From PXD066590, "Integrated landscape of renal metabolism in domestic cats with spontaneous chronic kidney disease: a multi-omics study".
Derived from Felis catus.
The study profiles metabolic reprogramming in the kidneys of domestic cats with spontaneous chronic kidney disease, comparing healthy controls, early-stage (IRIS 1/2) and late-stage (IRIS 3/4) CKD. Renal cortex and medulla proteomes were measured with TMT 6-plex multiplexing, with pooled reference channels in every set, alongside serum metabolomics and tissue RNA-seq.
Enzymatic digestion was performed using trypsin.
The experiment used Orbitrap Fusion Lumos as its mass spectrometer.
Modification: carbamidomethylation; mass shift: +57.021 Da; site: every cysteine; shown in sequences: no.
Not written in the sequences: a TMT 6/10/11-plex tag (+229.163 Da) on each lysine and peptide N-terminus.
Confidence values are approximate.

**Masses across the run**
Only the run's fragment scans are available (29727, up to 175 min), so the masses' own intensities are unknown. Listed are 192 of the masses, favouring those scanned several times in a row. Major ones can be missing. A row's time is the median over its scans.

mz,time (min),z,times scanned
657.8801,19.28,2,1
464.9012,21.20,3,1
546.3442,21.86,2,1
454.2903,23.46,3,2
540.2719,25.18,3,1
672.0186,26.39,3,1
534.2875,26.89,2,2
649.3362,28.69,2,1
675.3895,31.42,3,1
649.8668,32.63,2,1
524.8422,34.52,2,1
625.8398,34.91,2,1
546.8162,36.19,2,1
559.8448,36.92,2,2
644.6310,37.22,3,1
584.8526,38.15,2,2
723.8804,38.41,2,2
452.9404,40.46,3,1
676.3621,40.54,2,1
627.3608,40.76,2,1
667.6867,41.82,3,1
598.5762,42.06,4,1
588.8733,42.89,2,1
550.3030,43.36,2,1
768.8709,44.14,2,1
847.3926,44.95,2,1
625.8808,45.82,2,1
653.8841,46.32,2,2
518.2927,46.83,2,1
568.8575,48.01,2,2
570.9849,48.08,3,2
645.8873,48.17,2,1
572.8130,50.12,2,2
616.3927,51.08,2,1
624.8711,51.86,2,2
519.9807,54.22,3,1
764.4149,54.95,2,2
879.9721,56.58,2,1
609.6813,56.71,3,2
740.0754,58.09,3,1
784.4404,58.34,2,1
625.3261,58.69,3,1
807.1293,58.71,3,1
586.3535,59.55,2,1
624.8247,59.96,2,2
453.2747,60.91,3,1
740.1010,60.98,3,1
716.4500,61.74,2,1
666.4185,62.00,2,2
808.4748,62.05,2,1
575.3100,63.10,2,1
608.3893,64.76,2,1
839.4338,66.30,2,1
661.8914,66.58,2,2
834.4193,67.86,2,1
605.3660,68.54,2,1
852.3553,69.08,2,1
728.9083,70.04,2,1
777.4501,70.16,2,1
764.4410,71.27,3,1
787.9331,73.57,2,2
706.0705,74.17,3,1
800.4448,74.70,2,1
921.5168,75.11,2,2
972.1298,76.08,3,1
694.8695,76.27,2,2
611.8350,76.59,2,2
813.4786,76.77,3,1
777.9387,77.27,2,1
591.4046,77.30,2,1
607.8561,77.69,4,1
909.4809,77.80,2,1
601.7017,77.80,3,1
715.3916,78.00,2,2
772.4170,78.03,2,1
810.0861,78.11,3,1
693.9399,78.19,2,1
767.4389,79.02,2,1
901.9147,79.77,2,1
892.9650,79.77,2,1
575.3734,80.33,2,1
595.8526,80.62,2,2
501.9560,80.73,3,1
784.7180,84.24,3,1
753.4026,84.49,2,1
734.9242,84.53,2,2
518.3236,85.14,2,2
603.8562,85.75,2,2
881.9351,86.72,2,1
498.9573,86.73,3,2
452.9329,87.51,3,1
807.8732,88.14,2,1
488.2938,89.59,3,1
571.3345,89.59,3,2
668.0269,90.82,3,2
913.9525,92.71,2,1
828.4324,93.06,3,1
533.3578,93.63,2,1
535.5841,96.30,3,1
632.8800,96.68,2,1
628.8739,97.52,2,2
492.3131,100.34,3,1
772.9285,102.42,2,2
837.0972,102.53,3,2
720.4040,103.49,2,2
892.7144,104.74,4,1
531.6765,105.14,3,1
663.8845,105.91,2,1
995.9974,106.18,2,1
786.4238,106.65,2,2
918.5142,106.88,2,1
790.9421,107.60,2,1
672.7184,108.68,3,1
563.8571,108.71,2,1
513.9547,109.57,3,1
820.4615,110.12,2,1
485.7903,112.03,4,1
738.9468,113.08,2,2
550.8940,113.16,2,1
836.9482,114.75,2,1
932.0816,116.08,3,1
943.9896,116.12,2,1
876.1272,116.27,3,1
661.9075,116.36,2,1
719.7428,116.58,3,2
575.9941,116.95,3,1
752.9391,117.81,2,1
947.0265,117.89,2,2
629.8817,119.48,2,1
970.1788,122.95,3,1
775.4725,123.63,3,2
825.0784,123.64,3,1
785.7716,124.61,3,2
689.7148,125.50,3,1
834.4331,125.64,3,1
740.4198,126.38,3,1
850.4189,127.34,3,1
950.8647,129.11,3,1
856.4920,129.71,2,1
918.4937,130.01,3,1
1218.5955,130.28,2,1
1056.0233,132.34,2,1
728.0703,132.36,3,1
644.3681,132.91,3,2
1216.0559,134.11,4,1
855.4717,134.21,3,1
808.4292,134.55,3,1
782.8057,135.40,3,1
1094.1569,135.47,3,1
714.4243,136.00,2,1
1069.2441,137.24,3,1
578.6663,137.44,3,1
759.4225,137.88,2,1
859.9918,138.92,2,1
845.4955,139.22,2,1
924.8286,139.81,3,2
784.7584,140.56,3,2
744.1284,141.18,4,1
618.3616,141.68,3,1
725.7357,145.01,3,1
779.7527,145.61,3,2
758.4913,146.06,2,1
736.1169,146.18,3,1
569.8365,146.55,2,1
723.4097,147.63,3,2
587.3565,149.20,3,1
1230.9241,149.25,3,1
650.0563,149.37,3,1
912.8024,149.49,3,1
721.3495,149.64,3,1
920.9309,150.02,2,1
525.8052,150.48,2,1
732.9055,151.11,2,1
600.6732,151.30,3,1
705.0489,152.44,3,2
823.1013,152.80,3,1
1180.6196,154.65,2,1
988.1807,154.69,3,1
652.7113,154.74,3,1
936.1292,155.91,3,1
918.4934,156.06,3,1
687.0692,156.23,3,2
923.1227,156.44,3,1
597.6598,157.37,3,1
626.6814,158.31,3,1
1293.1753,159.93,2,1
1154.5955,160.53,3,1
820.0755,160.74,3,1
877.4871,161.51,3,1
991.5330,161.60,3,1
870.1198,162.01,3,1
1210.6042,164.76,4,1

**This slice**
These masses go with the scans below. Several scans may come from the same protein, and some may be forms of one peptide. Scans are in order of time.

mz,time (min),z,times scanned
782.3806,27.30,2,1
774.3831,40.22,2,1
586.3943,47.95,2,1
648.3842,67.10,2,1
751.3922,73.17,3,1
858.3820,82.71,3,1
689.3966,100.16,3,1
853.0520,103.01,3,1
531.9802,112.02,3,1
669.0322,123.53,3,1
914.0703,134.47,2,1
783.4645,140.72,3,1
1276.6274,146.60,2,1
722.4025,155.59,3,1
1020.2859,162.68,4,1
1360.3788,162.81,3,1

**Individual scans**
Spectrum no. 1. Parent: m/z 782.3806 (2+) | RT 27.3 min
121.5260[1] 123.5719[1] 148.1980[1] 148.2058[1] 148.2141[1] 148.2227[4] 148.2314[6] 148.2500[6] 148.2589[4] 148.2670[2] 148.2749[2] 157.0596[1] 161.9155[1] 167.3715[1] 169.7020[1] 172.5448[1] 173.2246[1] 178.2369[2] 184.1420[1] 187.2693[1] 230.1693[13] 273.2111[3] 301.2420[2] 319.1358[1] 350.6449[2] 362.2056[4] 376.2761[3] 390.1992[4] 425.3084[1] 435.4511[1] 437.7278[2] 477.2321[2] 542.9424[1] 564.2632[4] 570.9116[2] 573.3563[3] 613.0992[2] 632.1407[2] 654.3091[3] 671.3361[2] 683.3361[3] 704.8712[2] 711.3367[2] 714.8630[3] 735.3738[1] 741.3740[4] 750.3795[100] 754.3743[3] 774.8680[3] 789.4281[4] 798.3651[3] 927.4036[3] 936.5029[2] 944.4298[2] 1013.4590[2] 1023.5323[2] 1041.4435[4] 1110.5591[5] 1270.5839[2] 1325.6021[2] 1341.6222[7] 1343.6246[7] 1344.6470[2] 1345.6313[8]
Sequences that fit: {"CSSFSENM(ox)K": "90%"}
Source protein: Serotransferrin (TF, A0ABI7XZV6)
Fragment annotation: [(230.17, "intact tag"), (362.21, "a1"), (376.28, "y1"), (390.20, "b1"), (477.23, "b2"), (564.26, "b3"), (573.36, "y3-CH4SO"), (683.34, "a4"), (711.34, "b4"), (750.38, "parent-CH4SO++"), (789.43, "y5-CH4SO"), (798.37, "b5"), (927.40, "b6"), (936.50, "y6-CH4SO"), (1013.46, "a7"), (1023.53, "y7-CH4SO"), (1041.44, "b7"), (1110.56, "y8-CH4SO")]

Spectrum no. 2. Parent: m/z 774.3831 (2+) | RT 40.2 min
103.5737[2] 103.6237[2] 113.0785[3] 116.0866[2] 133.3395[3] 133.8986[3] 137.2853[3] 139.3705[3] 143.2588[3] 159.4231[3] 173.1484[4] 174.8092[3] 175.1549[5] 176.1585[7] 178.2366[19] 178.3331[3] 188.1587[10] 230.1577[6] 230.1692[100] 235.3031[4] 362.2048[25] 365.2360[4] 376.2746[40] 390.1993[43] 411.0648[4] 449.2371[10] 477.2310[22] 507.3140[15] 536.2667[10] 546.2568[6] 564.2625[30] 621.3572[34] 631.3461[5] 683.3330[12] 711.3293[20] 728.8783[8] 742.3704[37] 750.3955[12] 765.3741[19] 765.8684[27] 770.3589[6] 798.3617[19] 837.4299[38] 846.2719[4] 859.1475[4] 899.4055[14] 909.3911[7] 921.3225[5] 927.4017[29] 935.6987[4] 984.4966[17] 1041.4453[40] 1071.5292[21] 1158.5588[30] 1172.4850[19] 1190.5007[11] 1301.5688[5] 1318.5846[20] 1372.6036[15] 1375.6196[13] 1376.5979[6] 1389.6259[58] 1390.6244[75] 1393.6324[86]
Relative to scan 1, the neutral mass is about 15.99 Da lighter. Shared peaks include that scan's b1, b2, b3, b4, b5, b6, b7 and y1.
Sequences that fit: {"CSSFSENMK": "99%"}
Source protein: Serotransferrin (TF, A0ABI7XZV6)
Fragment annotation: [(230.17, "intact tag"), (362.20, "a1"), (376.27, "y1"), (390.20, "b1"), (449.24, "a2"), (477.23, "b2"), (507.31, "y2"), (536.27, "y7++"), (546.26, "b3-H2O"), (564.26, "b3"), (621.36, "y3"), (683.33, "a4"), (711.33, "b4"), (750.40, "y4"), (765.37, "parent-H2O++"), (765.87, "parent-NH3++"), (798.36, "b5"), (837.43, "y5"), (899.41, "a6"), (909.39, "b6-H2O"), (927.40, "b6"), (984.50, "y6"), (1041.45, "b7"), (1071.53, "y7"), (1158.56, "y8"), (1172.49, "b8")]

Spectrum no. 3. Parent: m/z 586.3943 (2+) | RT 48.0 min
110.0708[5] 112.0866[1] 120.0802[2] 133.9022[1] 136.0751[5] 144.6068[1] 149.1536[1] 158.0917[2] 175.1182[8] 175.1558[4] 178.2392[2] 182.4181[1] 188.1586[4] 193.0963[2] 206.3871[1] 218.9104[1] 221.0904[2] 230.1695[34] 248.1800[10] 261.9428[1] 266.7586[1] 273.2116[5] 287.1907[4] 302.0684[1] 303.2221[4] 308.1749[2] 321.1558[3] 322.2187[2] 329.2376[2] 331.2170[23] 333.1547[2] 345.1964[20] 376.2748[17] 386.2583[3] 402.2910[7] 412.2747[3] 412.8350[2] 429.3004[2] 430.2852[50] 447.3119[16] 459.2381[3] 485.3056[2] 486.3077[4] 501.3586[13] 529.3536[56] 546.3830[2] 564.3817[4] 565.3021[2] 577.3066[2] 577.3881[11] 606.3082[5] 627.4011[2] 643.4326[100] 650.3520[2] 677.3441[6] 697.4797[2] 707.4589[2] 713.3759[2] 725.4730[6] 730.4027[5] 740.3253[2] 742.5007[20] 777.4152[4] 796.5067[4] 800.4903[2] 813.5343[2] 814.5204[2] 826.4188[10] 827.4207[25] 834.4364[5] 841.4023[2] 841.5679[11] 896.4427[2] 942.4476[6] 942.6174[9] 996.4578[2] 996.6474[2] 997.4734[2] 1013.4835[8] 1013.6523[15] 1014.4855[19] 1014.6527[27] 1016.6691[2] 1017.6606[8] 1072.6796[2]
Sequences that fit: {"TVVPVAK": "99%"}
Source protein: Ketimine reductase mu-crystallin (CRYM, A0ABI7YTM2)
Fragment annotation: [(230.17, "intact tag"), (303.22, "a1"), (322.22, "y4++"), (331.22, "b1"), (376.27, "y1"), (402.29, "a2"), (412.27, "b2-H2O"), (429.30, "y2-H2O"), (430.29, "b2"), (447.31, "y2"), (501.36, "a3"), (529.35, "b3"), (546.38, "y3"), (577.39, "parent-H2O++"), (643.43, "y4"), (697.48, "a5"), (707.46, "b5-H2O"), (725.47, "b5"), (742.50, "y5"), (796.51, "b6"), (841.57, "y6")]

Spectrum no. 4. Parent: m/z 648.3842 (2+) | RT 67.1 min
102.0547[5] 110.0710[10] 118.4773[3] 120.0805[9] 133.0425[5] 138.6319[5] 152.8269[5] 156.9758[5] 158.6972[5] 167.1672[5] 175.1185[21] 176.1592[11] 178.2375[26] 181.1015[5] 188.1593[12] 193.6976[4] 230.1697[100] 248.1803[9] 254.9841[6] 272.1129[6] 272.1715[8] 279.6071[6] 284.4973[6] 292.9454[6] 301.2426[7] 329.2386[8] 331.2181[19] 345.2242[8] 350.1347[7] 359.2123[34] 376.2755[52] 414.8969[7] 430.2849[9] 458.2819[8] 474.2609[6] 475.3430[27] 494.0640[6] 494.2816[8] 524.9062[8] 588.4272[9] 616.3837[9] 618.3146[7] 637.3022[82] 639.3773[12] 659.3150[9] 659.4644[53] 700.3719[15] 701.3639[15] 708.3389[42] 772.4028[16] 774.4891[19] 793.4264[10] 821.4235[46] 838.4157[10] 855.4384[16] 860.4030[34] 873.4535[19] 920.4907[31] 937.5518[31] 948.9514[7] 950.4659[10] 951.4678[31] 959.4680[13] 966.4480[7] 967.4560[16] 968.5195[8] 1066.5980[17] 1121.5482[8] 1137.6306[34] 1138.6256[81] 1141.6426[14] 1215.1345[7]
Sequences that fit: {"EYDALVK": "99%"}
Source protein: Unconventional myosin-VI (MYO6, A0ABI7XDY8)
Fragment annotation: [(102.05, "imm E"), (230.17, "intact tag"), (331.22, "a1"), (350.13, "internal YDA"), (359.21, "b1"), (376.28, "y1"), (475.34, "y2"), (494.28, "a2"), (588.43, "y3"), (637.30, "b3"), (639.38, "parent-H2O++"), (659.46, "y4"), (708.34, "b4"), (774.49, "y5"), (793.43, "a5"), (821.42, "b5"), (920.49, "b6"), (937.55, "y6")]

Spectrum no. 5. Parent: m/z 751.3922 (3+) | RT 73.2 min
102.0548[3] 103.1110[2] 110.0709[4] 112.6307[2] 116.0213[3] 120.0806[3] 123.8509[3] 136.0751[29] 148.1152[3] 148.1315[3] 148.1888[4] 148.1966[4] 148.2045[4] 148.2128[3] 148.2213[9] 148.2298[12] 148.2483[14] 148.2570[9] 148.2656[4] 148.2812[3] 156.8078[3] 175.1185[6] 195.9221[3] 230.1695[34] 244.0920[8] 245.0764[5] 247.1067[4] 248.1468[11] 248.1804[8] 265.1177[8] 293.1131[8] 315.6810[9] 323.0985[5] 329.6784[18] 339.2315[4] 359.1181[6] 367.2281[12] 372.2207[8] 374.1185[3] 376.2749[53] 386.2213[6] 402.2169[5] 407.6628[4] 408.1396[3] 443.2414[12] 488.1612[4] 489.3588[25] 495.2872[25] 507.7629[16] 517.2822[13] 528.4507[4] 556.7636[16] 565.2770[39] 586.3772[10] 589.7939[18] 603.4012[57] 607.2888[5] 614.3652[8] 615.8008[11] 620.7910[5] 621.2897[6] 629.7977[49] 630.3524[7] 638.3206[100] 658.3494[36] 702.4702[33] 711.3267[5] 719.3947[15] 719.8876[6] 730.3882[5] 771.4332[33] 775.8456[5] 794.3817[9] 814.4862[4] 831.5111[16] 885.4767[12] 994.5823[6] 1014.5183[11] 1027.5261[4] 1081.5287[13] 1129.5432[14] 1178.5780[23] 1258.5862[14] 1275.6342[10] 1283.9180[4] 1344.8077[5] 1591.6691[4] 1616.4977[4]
Sequences that fit: {"HQYINEDEYEVNLK": "99%"}
Source protein: Ubiquitin carboxyl-terminal hydrolase 7 (USP7, A0ABI7WNU8)
Fragment annotation: [(102.05, "imm E"), (110.07, "imm H"), (136.08, "imm Y"), (230.17, "intact tag"), (244.09, "internal NE"), (245.08, "internal ED"), (248.15, "b2++"), (265.12, "internal EY-CO"), (293.11, "internal EY"), (329.68, "b3++"), (339.23, "a1"), (359.12, "internal NED"), (367.23, "b1"), (374.12, "internal EDE"), (376.27, "y1"), (386.22, "b4++"), (408.14, "internal DEY"), (443.24, "b5++"), (488.16, "internal NEDE"), (489.36, "y2"), (495.29, "b2"), (507.76, "b6++"), (556.76, "b7-NH3++"), (565.28, "b7++"), (586.38, "y3-NH3"), (603.40, "y3"), (620.79, "b8-H2O++"), (621.29, "b8-NH3++"), (629.80, "b8++"), (630.35, "a3"), (658.35, "b3"), (702.47, "y4"), (711.33, "b9++"), (771.43, "b4"), (775.85, "b10++"), (814.49, "y5-NH3"), (831.51, "y5"), (885.48, "b5"), (994.58, "y6"), (1014.52, "b6"), (1129.54, "b7"), (1258.59, "b8")]

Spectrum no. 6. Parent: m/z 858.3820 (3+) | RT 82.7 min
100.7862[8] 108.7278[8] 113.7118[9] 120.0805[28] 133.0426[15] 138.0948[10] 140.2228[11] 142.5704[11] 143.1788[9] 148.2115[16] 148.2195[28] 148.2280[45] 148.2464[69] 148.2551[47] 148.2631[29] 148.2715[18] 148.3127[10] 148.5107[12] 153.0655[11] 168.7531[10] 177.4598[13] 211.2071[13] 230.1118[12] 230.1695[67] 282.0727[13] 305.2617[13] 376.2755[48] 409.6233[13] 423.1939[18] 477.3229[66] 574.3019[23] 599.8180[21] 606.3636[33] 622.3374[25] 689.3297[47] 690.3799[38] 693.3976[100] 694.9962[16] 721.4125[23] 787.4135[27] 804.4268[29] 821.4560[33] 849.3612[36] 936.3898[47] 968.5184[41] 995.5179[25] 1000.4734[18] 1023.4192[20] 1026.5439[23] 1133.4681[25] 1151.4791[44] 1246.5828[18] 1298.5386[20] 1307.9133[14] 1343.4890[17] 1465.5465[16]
Sequences that fit: {"TENDCSSQFCM(ox)FQSETK": "99%"}
Source protein: Serotransferrin (TF, A0ABI7XZV6)
Fragment annotation: [(120.08, "imm F"), (133.04, "imm C(cam)"), (230.17, "intact tag"), (376.28, "y1"), (477.32, "y2"), (574.30, "b3"), (606.36, "y3"), (689.33, "b4"), (693.40, "y4"), (804.43, "y5-NH3"), (821.46, "y5"), (849.36, "b5"), (936.39, "b6"), (968.52, "y6"), (1023.42, "b7"), (1133.47, "b8-H2O"), (1151.48, "b8"), (1298.54, "b9")]

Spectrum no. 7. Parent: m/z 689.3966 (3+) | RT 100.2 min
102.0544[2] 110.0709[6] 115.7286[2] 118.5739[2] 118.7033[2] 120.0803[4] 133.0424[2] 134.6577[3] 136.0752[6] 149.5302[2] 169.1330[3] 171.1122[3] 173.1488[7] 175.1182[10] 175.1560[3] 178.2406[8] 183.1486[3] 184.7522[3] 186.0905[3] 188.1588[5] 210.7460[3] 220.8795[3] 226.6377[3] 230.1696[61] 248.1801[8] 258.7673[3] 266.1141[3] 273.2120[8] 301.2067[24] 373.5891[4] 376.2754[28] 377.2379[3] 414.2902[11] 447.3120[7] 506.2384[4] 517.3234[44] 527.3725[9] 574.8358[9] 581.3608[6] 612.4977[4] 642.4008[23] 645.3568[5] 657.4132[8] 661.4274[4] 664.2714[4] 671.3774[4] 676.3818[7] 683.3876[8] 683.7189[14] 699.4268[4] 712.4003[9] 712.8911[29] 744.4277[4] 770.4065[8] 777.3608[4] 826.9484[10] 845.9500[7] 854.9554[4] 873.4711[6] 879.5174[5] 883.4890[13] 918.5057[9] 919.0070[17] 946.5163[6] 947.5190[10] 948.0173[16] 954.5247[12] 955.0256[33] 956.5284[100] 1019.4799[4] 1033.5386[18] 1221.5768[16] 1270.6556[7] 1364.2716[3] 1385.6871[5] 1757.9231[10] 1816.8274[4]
Sequences that fit: {"ALLDFEDKNGEK": "99%"}
Source protein: Major vault protein (MVP, A0ABI7ZBV4)
Fragment annotation: [(102.05, "imm E"), (120.08, "imm F"), (230.17, "intact tag"), (273.21, "a1"), (301.21, "b1"), (376.28, "y1"), (414.29, "b2"), (517.32, "y5++"), (527.37, "b3"), (574.84, "y6++"), (642.40, "b4"), (676.38, "y4"), (683.39, "parent-H2O+++"), (683.72, "parent-NH3+++"), (712.89, "y8++"), (770.41, "y9++"), (826.95, "y10++"), (845.95, "b11++"), (883.49, "y11++"), (918.51, "b6"), (1033.54, "b7")]

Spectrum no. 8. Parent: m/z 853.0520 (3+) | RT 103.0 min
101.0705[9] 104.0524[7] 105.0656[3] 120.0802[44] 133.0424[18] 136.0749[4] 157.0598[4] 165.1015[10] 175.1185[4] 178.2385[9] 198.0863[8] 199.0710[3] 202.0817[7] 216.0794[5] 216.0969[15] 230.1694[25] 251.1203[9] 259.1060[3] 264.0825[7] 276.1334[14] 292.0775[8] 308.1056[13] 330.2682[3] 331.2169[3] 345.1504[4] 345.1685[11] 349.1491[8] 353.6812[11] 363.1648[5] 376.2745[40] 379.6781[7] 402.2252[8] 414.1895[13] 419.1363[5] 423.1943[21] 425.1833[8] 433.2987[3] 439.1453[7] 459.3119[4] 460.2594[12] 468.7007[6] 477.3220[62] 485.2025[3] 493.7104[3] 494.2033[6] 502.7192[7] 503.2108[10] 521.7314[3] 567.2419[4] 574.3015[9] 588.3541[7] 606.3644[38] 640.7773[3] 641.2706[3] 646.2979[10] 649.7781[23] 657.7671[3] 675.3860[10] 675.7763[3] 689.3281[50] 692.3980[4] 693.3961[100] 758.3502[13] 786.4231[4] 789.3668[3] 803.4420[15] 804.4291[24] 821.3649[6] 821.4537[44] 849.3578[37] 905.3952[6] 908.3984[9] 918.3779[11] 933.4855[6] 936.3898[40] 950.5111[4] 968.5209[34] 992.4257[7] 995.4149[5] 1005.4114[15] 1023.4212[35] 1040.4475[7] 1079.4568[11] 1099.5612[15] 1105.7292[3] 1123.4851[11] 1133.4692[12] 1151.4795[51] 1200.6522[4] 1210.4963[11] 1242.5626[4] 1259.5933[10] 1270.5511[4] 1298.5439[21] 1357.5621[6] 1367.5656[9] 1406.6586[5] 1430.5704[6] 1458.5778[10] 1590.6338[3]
Against scan 6, the neutral mass is about 15.99 Da lighter. Shared peaks include scan 6's b8, b9, y1, y2, y3, y4, y5 and y6.
Sequences that fit: {"TENDCSSQFCMFQSETK": "99%"}
Source protein: Serotransferrin (TF, A0ABI7XZV6)
Fragment annotation: [(101.07, "imm Q"), (104.05, "imm M"), (120.08, "imm F"), (133.04, "imm C(cam)"), (198.09, "internal SQ-H2O"), (216.10, "internal SQ"), (230.17, "intact tag"), (264.08, "internal CM-CO"), (276.13, "internal QF"), (292.08, "internal CM"), (308.11, "internal FC"), (331.22, "b1"), (363.16, "internal SQF"), (376.27, "y1"), (402.23, "y5-H2O++"), (439.15, "internal FCM"), (459.31, "y2-H2O"), (460.26, "b2"), (477.32, "y2"), (494.20, "internal MFQS"), (574.30, "b3"), (588.35, "y3-H2O"), (606.36, "y3"), (675.39, "y4-H2O"), (689.33, "b4"), (693.40, "y4"), (803.44, "y5-H2O"), (804.43, "y5-NH3"), (821.36, "a5"), (821.45, "y5"), (849.36, "b5"), (908.40, "a6"), (918.38, "b6-H2O"), (936.39, "b6"), (950.51, "y6-H2O"), (968.52, "y6"), (992.43, "y14++"), (1005.41, "b7-H2O"), (1023.42, "b7"), (1040.45, "y15-H2O++"), (1099.56, "y7"), (1123.49, "a8"), (1133.47, "b8-H2O"), (1151.48, "b8"), (1242.56, "y8-NH3"), (1259.59, "y8"), (1270.55, "a9"), (1298.54, "b9"), (1406.66, "y9"), (1458.58, "b10")]

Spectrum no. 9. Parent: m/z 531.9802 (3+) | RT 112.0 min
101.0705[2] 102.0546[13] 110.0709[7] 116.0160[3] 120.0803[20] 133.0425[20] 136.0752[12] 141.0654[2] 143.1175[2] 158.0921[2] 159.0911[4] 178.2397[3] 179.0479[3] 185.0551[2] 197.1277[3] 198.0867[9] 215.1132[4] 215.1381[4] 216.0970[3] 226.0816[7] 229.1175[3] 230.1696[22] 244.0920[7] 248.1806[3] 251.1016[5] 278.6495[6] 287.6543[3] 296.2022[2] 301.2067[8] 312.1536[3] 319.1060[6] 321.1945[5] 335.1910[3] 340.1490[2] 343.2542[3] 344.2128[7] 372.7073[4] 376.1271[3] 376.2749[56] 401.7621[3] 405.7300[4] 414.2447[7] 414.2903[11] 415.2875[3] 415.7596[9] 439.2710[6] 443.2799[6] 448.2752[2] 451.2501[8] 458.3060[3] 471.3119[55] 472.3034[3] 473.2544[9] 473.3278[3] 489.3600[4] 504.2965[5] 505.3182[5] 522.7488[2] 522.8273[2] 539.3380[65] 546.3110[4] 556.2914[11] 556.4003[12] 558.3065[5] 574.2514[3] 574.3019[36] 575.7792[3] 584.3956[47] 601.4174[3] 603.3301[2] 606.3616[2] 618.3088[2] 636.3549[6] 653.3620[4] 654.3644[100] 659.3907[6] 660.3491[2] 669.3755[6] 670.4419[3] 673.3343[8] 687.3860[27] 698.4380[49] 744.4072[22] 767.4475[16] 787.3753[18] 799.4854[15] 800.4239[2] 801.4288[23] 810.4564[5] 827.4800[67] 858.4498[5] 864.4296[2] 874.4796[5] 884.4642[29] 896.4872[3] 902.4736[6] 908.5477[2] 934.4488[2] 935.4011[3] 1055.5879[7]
Sequences that fit: {"ALGLNEIDYK": "99%"}
Source protein: Unconventional myosin-VI (MYO6, A0ABI7XDY8)
Fragment annotation: [(102.05, "imm E"), (136.08, "imm Y"), (216.10, "internal NE-CO"), (226.08, "internal NE-H2O"), (229.12, "internal ID"), (230.17, "intact tag"), (244.09, "internal NE"), (301.21, "b1"), (376.27, "y1"), (414.29, "b2"), (471.31, "b3"), (539.34, "y2"), (556.40, "a4"), (584.40, "b4"), (636.35, "y3-H2O"), (654.36, "y3"), (670.44, "a5"), (698.44, "b5"), (767.45, "y4"), (799.49, "a6"), (810.46, "b6-NH3"), (827.48, "b6"), (896.49, "y5"), (1055.59, "b8")]

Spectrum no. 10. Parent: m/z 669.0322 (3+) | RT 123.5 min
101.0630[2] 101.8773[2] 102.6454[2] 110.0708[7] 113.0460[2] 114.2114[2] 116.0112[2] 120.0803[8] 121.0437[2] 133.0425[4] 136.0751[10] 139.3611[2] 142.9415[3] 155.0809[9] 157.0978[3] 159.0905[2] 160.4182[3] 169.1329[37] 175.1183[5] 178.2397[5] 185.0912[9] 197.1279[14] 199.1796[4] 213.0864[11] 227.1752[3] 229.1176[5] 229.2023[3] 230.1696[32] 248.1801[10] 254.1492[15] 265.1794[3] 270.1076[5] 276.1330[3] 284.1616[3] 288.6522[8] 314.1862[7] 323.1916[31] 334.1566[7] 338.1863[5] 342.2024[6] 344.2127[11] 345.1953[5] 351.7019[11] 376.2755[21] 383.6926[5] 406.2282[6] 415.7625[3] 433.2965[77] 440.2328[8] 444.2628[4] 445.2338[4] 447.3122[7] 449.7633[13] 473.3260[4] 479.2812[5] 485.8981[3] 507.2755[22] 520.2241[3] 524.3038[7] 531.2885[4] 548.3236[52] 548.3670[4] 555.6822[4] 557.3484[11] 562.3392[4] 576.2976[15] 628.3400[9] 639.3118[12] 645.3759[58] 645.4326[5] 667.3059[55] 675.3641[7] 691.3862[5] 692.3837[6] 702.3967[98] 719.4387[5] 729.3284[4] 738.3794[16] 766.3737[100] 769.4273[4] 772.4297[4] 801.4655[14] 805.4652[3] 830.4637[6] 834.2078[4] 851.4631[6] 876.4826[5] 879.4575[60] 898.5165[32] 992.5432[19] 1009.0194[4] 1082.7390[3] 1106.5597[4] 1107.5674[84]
Sequences that fit: {"NYCVILDPVGPDGK": "99%"}
Source protein: Major vault protein (MVP, A0ABI7ZBV4)
Fragment annotation: [(133.04, "imm C(cam)"), (136.08, "imm Y"), (155.08, "internal GP"), (157.10, "internal VG"), (169.13, "internal PV-CO"), (185.09, "internal DP-CO"), (197.13, "internal PV"), (199.18, "internal IL-CO"), (213.09, "internal DP"), (227.18, "internal IL"), (229.12, "internal LD"), (230.17, "intact tag"), (254.15, "internal PVG"), (270.11, "internal GPD"), (314.19, "y4-H2O++"), (323.19, "y4++"), (342.20, "internal ILD"), (344.21, "b1"), (351.70, "y5++"), (376.28, "y1"), (433.30, "y2"), (449.76, "y7++"), (479.28, "a2"), (507.28, "b2"), (548.32, "y3"), (639.31, "a3"), (645.38, "y4"), (667.31, "b3"), (702.40, "y5"), (738.38, "a4"), (766.37, "b4"), (801.47, "y6"), (851.46, "a5"), (879.46, "b5"), (898.52, "y7"), (992.54, "b6"), (1107.57, "b7")]

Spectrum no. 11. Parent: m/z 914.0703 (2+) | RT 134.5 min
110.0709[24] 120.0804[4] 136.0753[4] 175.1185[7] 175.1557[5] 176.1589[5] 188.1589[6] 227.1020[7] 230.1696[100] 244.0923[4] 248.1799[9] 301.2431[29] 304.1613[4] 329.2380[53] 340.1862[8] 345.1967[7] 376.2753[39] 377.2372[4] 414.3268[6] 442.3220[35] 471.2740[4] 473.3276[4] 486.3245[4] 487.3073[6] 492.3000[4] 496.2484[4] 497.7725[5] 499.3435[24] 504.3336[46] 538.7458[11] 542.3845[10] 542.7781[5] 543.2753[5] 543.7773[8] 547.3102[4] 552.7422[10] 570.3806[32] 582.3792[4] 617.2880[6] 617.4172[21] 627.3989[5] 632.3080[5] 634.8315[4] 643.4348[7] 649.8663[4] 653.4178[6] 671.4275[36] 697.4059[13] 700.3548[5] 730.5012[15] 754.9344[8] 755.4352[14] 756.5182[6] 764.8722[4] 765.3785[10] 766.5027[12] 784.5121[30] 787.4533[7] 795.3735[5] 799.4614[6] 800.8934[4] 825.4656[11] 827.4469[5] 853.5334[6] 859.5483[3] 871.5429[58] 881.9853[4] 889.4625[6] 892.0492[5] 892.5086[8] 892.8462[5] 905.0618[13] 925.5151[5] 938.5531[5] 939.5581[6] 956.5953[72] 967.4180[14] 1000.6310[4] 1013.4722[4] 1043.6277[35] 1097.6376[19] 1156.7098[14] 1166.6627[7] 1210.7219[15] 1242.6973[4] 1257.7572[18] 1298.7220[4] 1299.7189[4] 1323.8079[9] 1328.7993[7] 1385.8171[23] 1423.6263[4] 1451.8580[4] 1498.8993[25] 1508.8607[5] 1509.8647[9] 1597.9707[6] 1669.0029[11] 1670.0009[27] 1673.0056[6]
Sequences that fit: {"VLGATLSPELIQK": "99%"}
Source protein: Aminopeptidase (NPEPPS, A0ABI7XWW4)
Fragment annotation: [(227.10, "internal PE"), (230.17, "intact tag"), (301.24, "a1"), (329.24, "b1"), (340.19, "internal PEL"), (376.28, "y1"), (414.33, "a2"), (442.32, "b2"), (486.32, "y2-H2O"), (487.31, "y2-NH3"), (499.34, "b3"), (504.33, "y2"), (542.38, "a4"), (570.38, "b4"), (617.42, "y3"), (643.43, "a5"), (653.42, "b5-H2O"), (671.43, "b5"), (730.50, "y4"), (756.52, "a6"), (766.50, "b6-H2O"), (784.51, "b6"), (853.53, "b7-H2O"), (859.55, "y5"), (871.54, "b7"), (905.06, "parent-H2O++"), (956.60, "y6"), (1043.63, "y7"), (1097.64, "b9"), (1156.71, "y8"), (1210.72, "b10"), (1257.76, "y9"), (1323.81, "b11"), (1328.80, "y10"), (1385.82, "y11"), (1451.86, "b12"), (1498.90, "y12")]

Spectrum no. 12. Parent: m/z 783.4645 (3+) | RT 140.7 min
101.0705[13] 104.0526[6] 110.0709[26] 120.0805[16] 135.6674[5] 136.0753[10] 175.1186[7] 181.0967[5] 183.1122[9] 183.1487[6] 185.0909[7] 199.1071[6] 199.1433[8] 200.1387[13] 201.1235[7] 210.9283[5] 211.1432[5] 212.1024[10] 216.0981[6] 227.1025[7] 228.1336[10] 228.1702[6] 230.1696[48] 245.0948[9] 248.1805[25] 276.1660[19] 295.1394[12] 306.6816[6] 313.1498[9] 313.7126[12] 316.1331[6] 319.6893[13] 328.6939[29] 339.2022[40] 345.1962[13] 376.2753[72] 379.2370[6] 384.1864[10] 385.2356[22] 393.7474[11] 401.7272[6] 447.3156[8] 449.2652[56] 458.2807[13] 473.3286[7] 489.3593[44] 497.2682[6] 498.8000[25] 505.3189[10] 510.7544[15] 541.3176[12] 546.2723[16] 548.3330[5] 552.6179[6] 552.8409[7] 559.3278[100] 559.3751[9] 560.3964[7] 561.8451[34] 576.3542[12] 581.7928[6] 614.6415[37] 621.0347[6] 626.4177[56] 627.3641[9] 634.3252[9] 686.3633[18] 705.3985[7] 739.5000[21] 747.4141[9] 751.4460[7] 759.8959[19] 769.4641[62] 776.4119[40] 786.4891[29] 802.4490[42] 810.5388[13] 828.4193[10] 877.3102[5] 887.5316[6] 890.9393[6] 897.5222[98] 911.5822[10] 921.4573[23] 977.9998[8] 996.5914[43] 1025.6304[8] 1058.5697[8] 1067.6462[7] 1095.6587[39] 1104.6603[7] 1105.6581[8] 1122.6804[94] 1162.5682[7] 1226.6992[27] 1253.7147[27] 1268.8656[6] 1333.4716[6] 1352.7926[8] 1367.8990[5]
Sequences that fit: {"DITPLQVVMPNTALHLK": "99%"}
Source protein: Major vault protein (MVP, A0ABI7ZBV4)
Fragment annotation: [(101.07, "imm Q"), (104.05, "imm M"), (110.07, "imm H"), (181.10, "internal TP-H2O"), (183.15, "internal PL-CO"), (199.11, "internal TP"), (199.14, "internal VV"), (200.14, "internal QV-CO"), (211.14, "internal PL"), (212.10, "internal PN"), (216.10, "internal NT"), (228.13, "internal QV"), (230.17, "intact tag"), (295.14, "internal PNT-H2O"), (313.15, "internal PNT"), (313.71, "y3++"), (339.20, "internal PLQ"), (345.20, "b1"), (376.28, "y1"), (384.19, "internal PNTA"), (458.28, "b2"), (489.36, "y2"), (497.27, "internal PNTAL"), (541.32, "b3-H2O"), (552.84, "y8-H2O++"), (559.33, "b3"), (561.85, "y8++"), (626.42, "y3"), (627.36, "y9++"), (634.33, "internal PNTALH"), (739.50, "y4"), (769.46, "b5"), (810.54, "y5"), (897.52, "b6"), (911.58, "y6"), (996.59, "b7"), (1025.63, "y7"), (1095.66, "b8"), (1104.66, "y8-H2O"), (1105.66, "y8-NH3"), (1122.68, "y8"), (1226.70, "b9"), (1253.71, "y9"), (1352.79, "y10")]

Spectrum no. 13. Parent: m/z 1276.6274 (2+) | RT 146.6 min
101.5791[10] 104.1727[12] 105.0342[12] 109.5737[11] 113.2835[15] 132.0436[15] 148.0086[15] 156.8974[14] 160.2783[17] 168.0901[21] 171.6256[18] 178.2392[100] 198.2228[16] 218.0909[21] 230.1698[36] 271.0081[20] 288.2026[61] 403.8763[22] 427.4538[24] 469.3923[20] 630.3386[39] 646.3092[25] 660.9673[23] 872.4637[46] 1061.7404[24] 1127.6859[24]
Sequences that fit: {"SNQALEYCAELLGLDQDDLR": "60%"}
Source protein: Unconventional myosin-VI (MYO6, A0ABI7XDY8), if the peptide is right
Fragment annotation: [(230.17, "intact tag"), (288.20, "y2"), (630.34, "b4"), (646.31, "y5"), (872.46, "b6")]

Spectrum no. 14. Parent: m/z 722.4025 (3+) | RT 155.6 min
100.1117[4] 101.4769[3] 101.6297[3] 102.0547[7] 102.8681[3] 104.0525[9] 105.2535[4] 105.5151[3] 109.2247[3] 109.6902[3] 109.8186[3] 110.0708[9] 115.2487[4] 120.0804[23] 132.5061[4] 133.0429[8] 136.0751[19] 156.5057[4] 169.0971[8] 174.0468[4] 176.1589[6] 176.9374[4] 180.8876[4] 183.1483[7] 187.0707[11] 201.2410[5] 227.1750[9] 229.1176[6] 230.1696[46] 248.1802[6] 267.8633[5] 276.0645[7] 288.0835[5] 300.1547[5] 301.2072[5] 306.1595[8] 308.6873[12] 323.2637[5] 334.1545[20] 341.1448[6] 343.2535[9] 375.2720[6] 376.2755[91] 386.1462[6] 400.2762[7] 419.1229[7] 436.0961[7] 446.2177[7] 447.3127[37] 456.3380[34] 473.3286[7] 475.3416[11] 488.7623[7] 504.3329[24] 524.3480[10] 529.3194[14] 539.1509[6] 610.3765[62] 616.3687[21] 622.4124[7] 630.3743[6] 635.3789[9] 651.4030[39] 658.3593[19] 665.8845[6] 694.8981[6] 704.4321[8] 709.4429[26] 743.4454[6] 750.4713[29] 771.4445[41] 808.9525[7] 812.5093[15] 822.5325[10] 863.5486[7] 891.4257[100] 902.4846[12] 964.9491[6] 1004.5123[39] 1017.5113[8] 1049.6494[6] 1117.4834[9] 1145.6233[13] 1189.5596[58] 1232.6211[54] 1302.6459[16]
Sequences that fit: {"ALDELMDGDIIVFQK": "99%"}
Source protein: Ubiquitin carboxyl-terminal hydrolase 7 (USP7, A0ABI7WNU8)
Fragment annotation: [(102.05, "imm E"), (104.05, "imm M"), (120.08, "imm F"), (230.17, "intact tag"), (288.08, "internal DGD"), (301.21, "b1"), (376.28, "y1"), (419.12, "internal MDGD"), (504.33, "y2"), (529.32, "b3"), (651.40, "y3"), (658.36, "b4"), (743.45, "a5"), (750.47, "y4"), (771.44, "b5"), (863.55, "y5"), (902.48, "b6"), (1017.51, "b7"), (1189.56, "b9"), (1302.65, "b10")]

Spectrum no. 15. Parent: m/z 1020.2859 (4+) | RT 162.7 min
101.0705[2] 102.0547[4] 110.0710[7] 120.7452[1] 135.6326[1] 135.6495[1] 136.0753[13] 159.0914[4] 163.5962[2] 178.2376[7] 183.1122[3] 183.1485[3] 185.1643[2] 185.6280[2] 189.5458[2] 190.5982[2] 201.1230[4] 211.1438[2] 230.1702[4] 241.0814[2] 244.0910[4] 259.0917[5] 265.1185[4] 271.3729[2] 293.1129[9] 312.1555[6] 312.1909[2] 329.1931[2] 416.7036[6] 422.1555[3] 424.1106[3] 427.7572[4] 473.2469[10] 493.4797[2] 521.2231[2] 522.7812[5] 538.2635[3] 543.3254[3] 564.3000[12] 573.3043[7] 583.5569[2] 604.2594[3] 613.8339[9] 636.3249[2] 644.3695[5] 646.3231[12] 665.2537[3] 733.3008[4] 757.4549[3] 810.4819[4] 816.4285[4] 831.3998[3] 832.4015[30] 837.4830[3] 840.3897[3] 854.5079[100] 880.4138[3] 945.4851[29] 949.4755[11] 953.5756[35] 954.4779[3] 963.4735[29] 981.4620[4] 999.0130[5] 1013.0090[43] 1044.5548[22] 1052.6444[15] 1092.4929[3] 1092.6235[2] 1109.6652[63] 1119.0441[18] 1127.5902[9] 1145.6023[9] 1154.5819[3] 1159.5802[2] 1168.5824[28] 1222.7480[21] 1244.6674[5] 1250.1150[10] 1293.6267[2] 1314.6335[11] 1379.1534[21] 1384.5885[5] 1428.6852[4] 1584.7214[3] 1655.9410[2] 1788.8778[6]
Sequences that fit: {"TGEEWLVTVQDTEAHVPDVYEEVLGVVPITTLGPR": "99%"}
Source protein: Major vault protein (MVP, A0ABI7ZBV4)
Fragment annotation: [(101.07, "imm Q"), (102.05, "imm E"), (110.07, "imm H"), (136.08, "imm Y"), (159.09, "imm W"), (183.11, "internal VT-H2O"), (183.15, "internal PI-CO"), (201.12, "internal VT"), (211.14, "internal PI"), (230.17, "intact tag"), (241.08, "internal EE-H2O"), (244.09, "internal QD"), (259.09, "internal EE"), (265.12, "internal YE-CO"), (293.11, "internal YE"), (312.16, "internal VPD"), (312.19, "internal PIT"), (329.19, "y3"), (422.16, "internal YEE"), (427.76, "y8++"), (521.22, "internal VYEE"), (543.33, "y5"), (604.26, "internal PDVYE"), (644.37, "y6"), (646.32, "b4"), (733.30, "internal PDVYEE"), (757.45, "y7"), (832.40, "b5"), (837.48, "y8-NH3"), (854.51, "y8"), (945.49, "b6"), (953.58, "y9"), (963.47, "b15++"), (1013.01, "b16++"), (1044.55, "b7"), (1052.64, "y10"), (1109.67, "y11"), (1119.04, "b18++"), (1127.59, "b8-H2O"), (1145.60, "b8"), (1159.58, "b19-H2O++"), (1168.58, "b19++"), (1222.75, "y12"), (1244.67, "b9"), (1250.12, "b20++"), (1314.63, "b21++"), (1379.15, "b22++"), (1428.69, "b23++"), (1788.88, "b14")]

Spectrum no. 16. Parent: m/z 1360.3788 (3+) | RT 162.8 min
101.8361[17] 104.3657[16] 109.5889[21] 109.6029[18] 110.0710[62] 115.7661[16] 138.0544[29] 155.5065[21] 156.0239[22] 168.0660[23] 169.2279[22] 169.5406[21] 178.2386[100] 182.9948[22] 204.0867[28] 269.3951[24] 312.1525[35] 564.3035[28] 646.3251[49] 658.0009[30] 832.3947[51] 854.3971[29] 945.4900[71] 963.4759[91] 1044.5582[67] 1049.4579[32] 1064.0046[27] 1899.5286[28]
Sequences that fit: {"TGEEWLVTVQDTEAHVPDVYEEVLGVVPITTLGPR picked at isotope +1": "60%"}
Source protein: Major vault protein (MVP, A0ABI7ZBV4), if the peptide is right
Fragment annotation: [(110.07, "imm H"), (646.33, "b4"), (945.49, "b6"), (963.48, "b15++"), (1044.56, "b7")]

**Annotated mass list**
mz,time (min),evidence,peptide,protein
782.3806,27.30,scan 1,CSSFSENM(ox)K,Serotransferrin (A0ABI7XZV6)
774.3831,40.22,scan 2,CSSFSENMK,Serotransferrin (A0ABI7XZV6)
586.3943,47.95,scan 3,TVVPVAK,CRYM
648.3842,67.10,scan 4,EYDALVK,MYO6
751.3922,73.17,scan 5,HQYINEDEYEVNLK,USP7
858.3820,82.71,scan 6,TENDCSSQFCM(ox)FQSETK,Serotransferrin (A0ABI7XZV6)
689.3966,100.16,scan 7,ALLDFEDKNGEK,MVP
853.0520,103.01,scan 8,TENDCSSQFCMFQSETK,Serotransferrin (A0ABI7XZV6)
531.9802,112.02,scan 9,ALGLNEIDYK,MYO6
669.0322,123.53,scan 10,NYCVILDPVGPDGK,MVP
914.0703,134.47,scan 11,VLGATLSPELIQK,NPEPPS
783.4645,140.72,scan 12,DITPLQVVMPNTALHLK,MVP
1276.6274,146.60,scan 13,SNQALEYCAELLGLDQDDLR (uncertain),"MYO6, if the peptide is right"
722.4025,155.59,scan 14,ALDELMDGDIIVFQK,USP7
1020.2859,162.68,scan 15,TGEEWLVTVQDTEAHVPDVYEEVLGVVPITTLGPR,MVP
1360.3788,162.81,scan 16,TGEEWLVTVQDTEAHVPDVYEEVLGVVPITTLGPR picked at isotope +1 (uncertain),"MVP, if the peptide is right"

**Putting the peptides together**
- Scans 1, 2, 6 and 8: 2 peptides of Serotransferrin (TF, A0ABI7XZV6). These scans cover residues 39-47 and 640-656 of its 708 residues.
- Scans 4 and 9: 2 peptides of Unconventional myosin-VI (MYO6, A0ABI7XDY8). These scans cover residues 741-750 and 898-904 of its 1294 residues. Scan 13 may belong here too.
- Scans 5 and 14: 2 peptides of Ubiquitin carboxyl-terminal hydrolase 7 (USP7, A0ABI7WNU8). These scans cover residues 761-775 and 1053-1066 of its 1107 residues.
- Scans 7, 10, 12 and 15: 4 peptides of Major vault protein (MVP, A0ABI7ZBV4). These scans cover residues 108-136 and 245-293 of its 890 residues. Scan 16 may belong here too.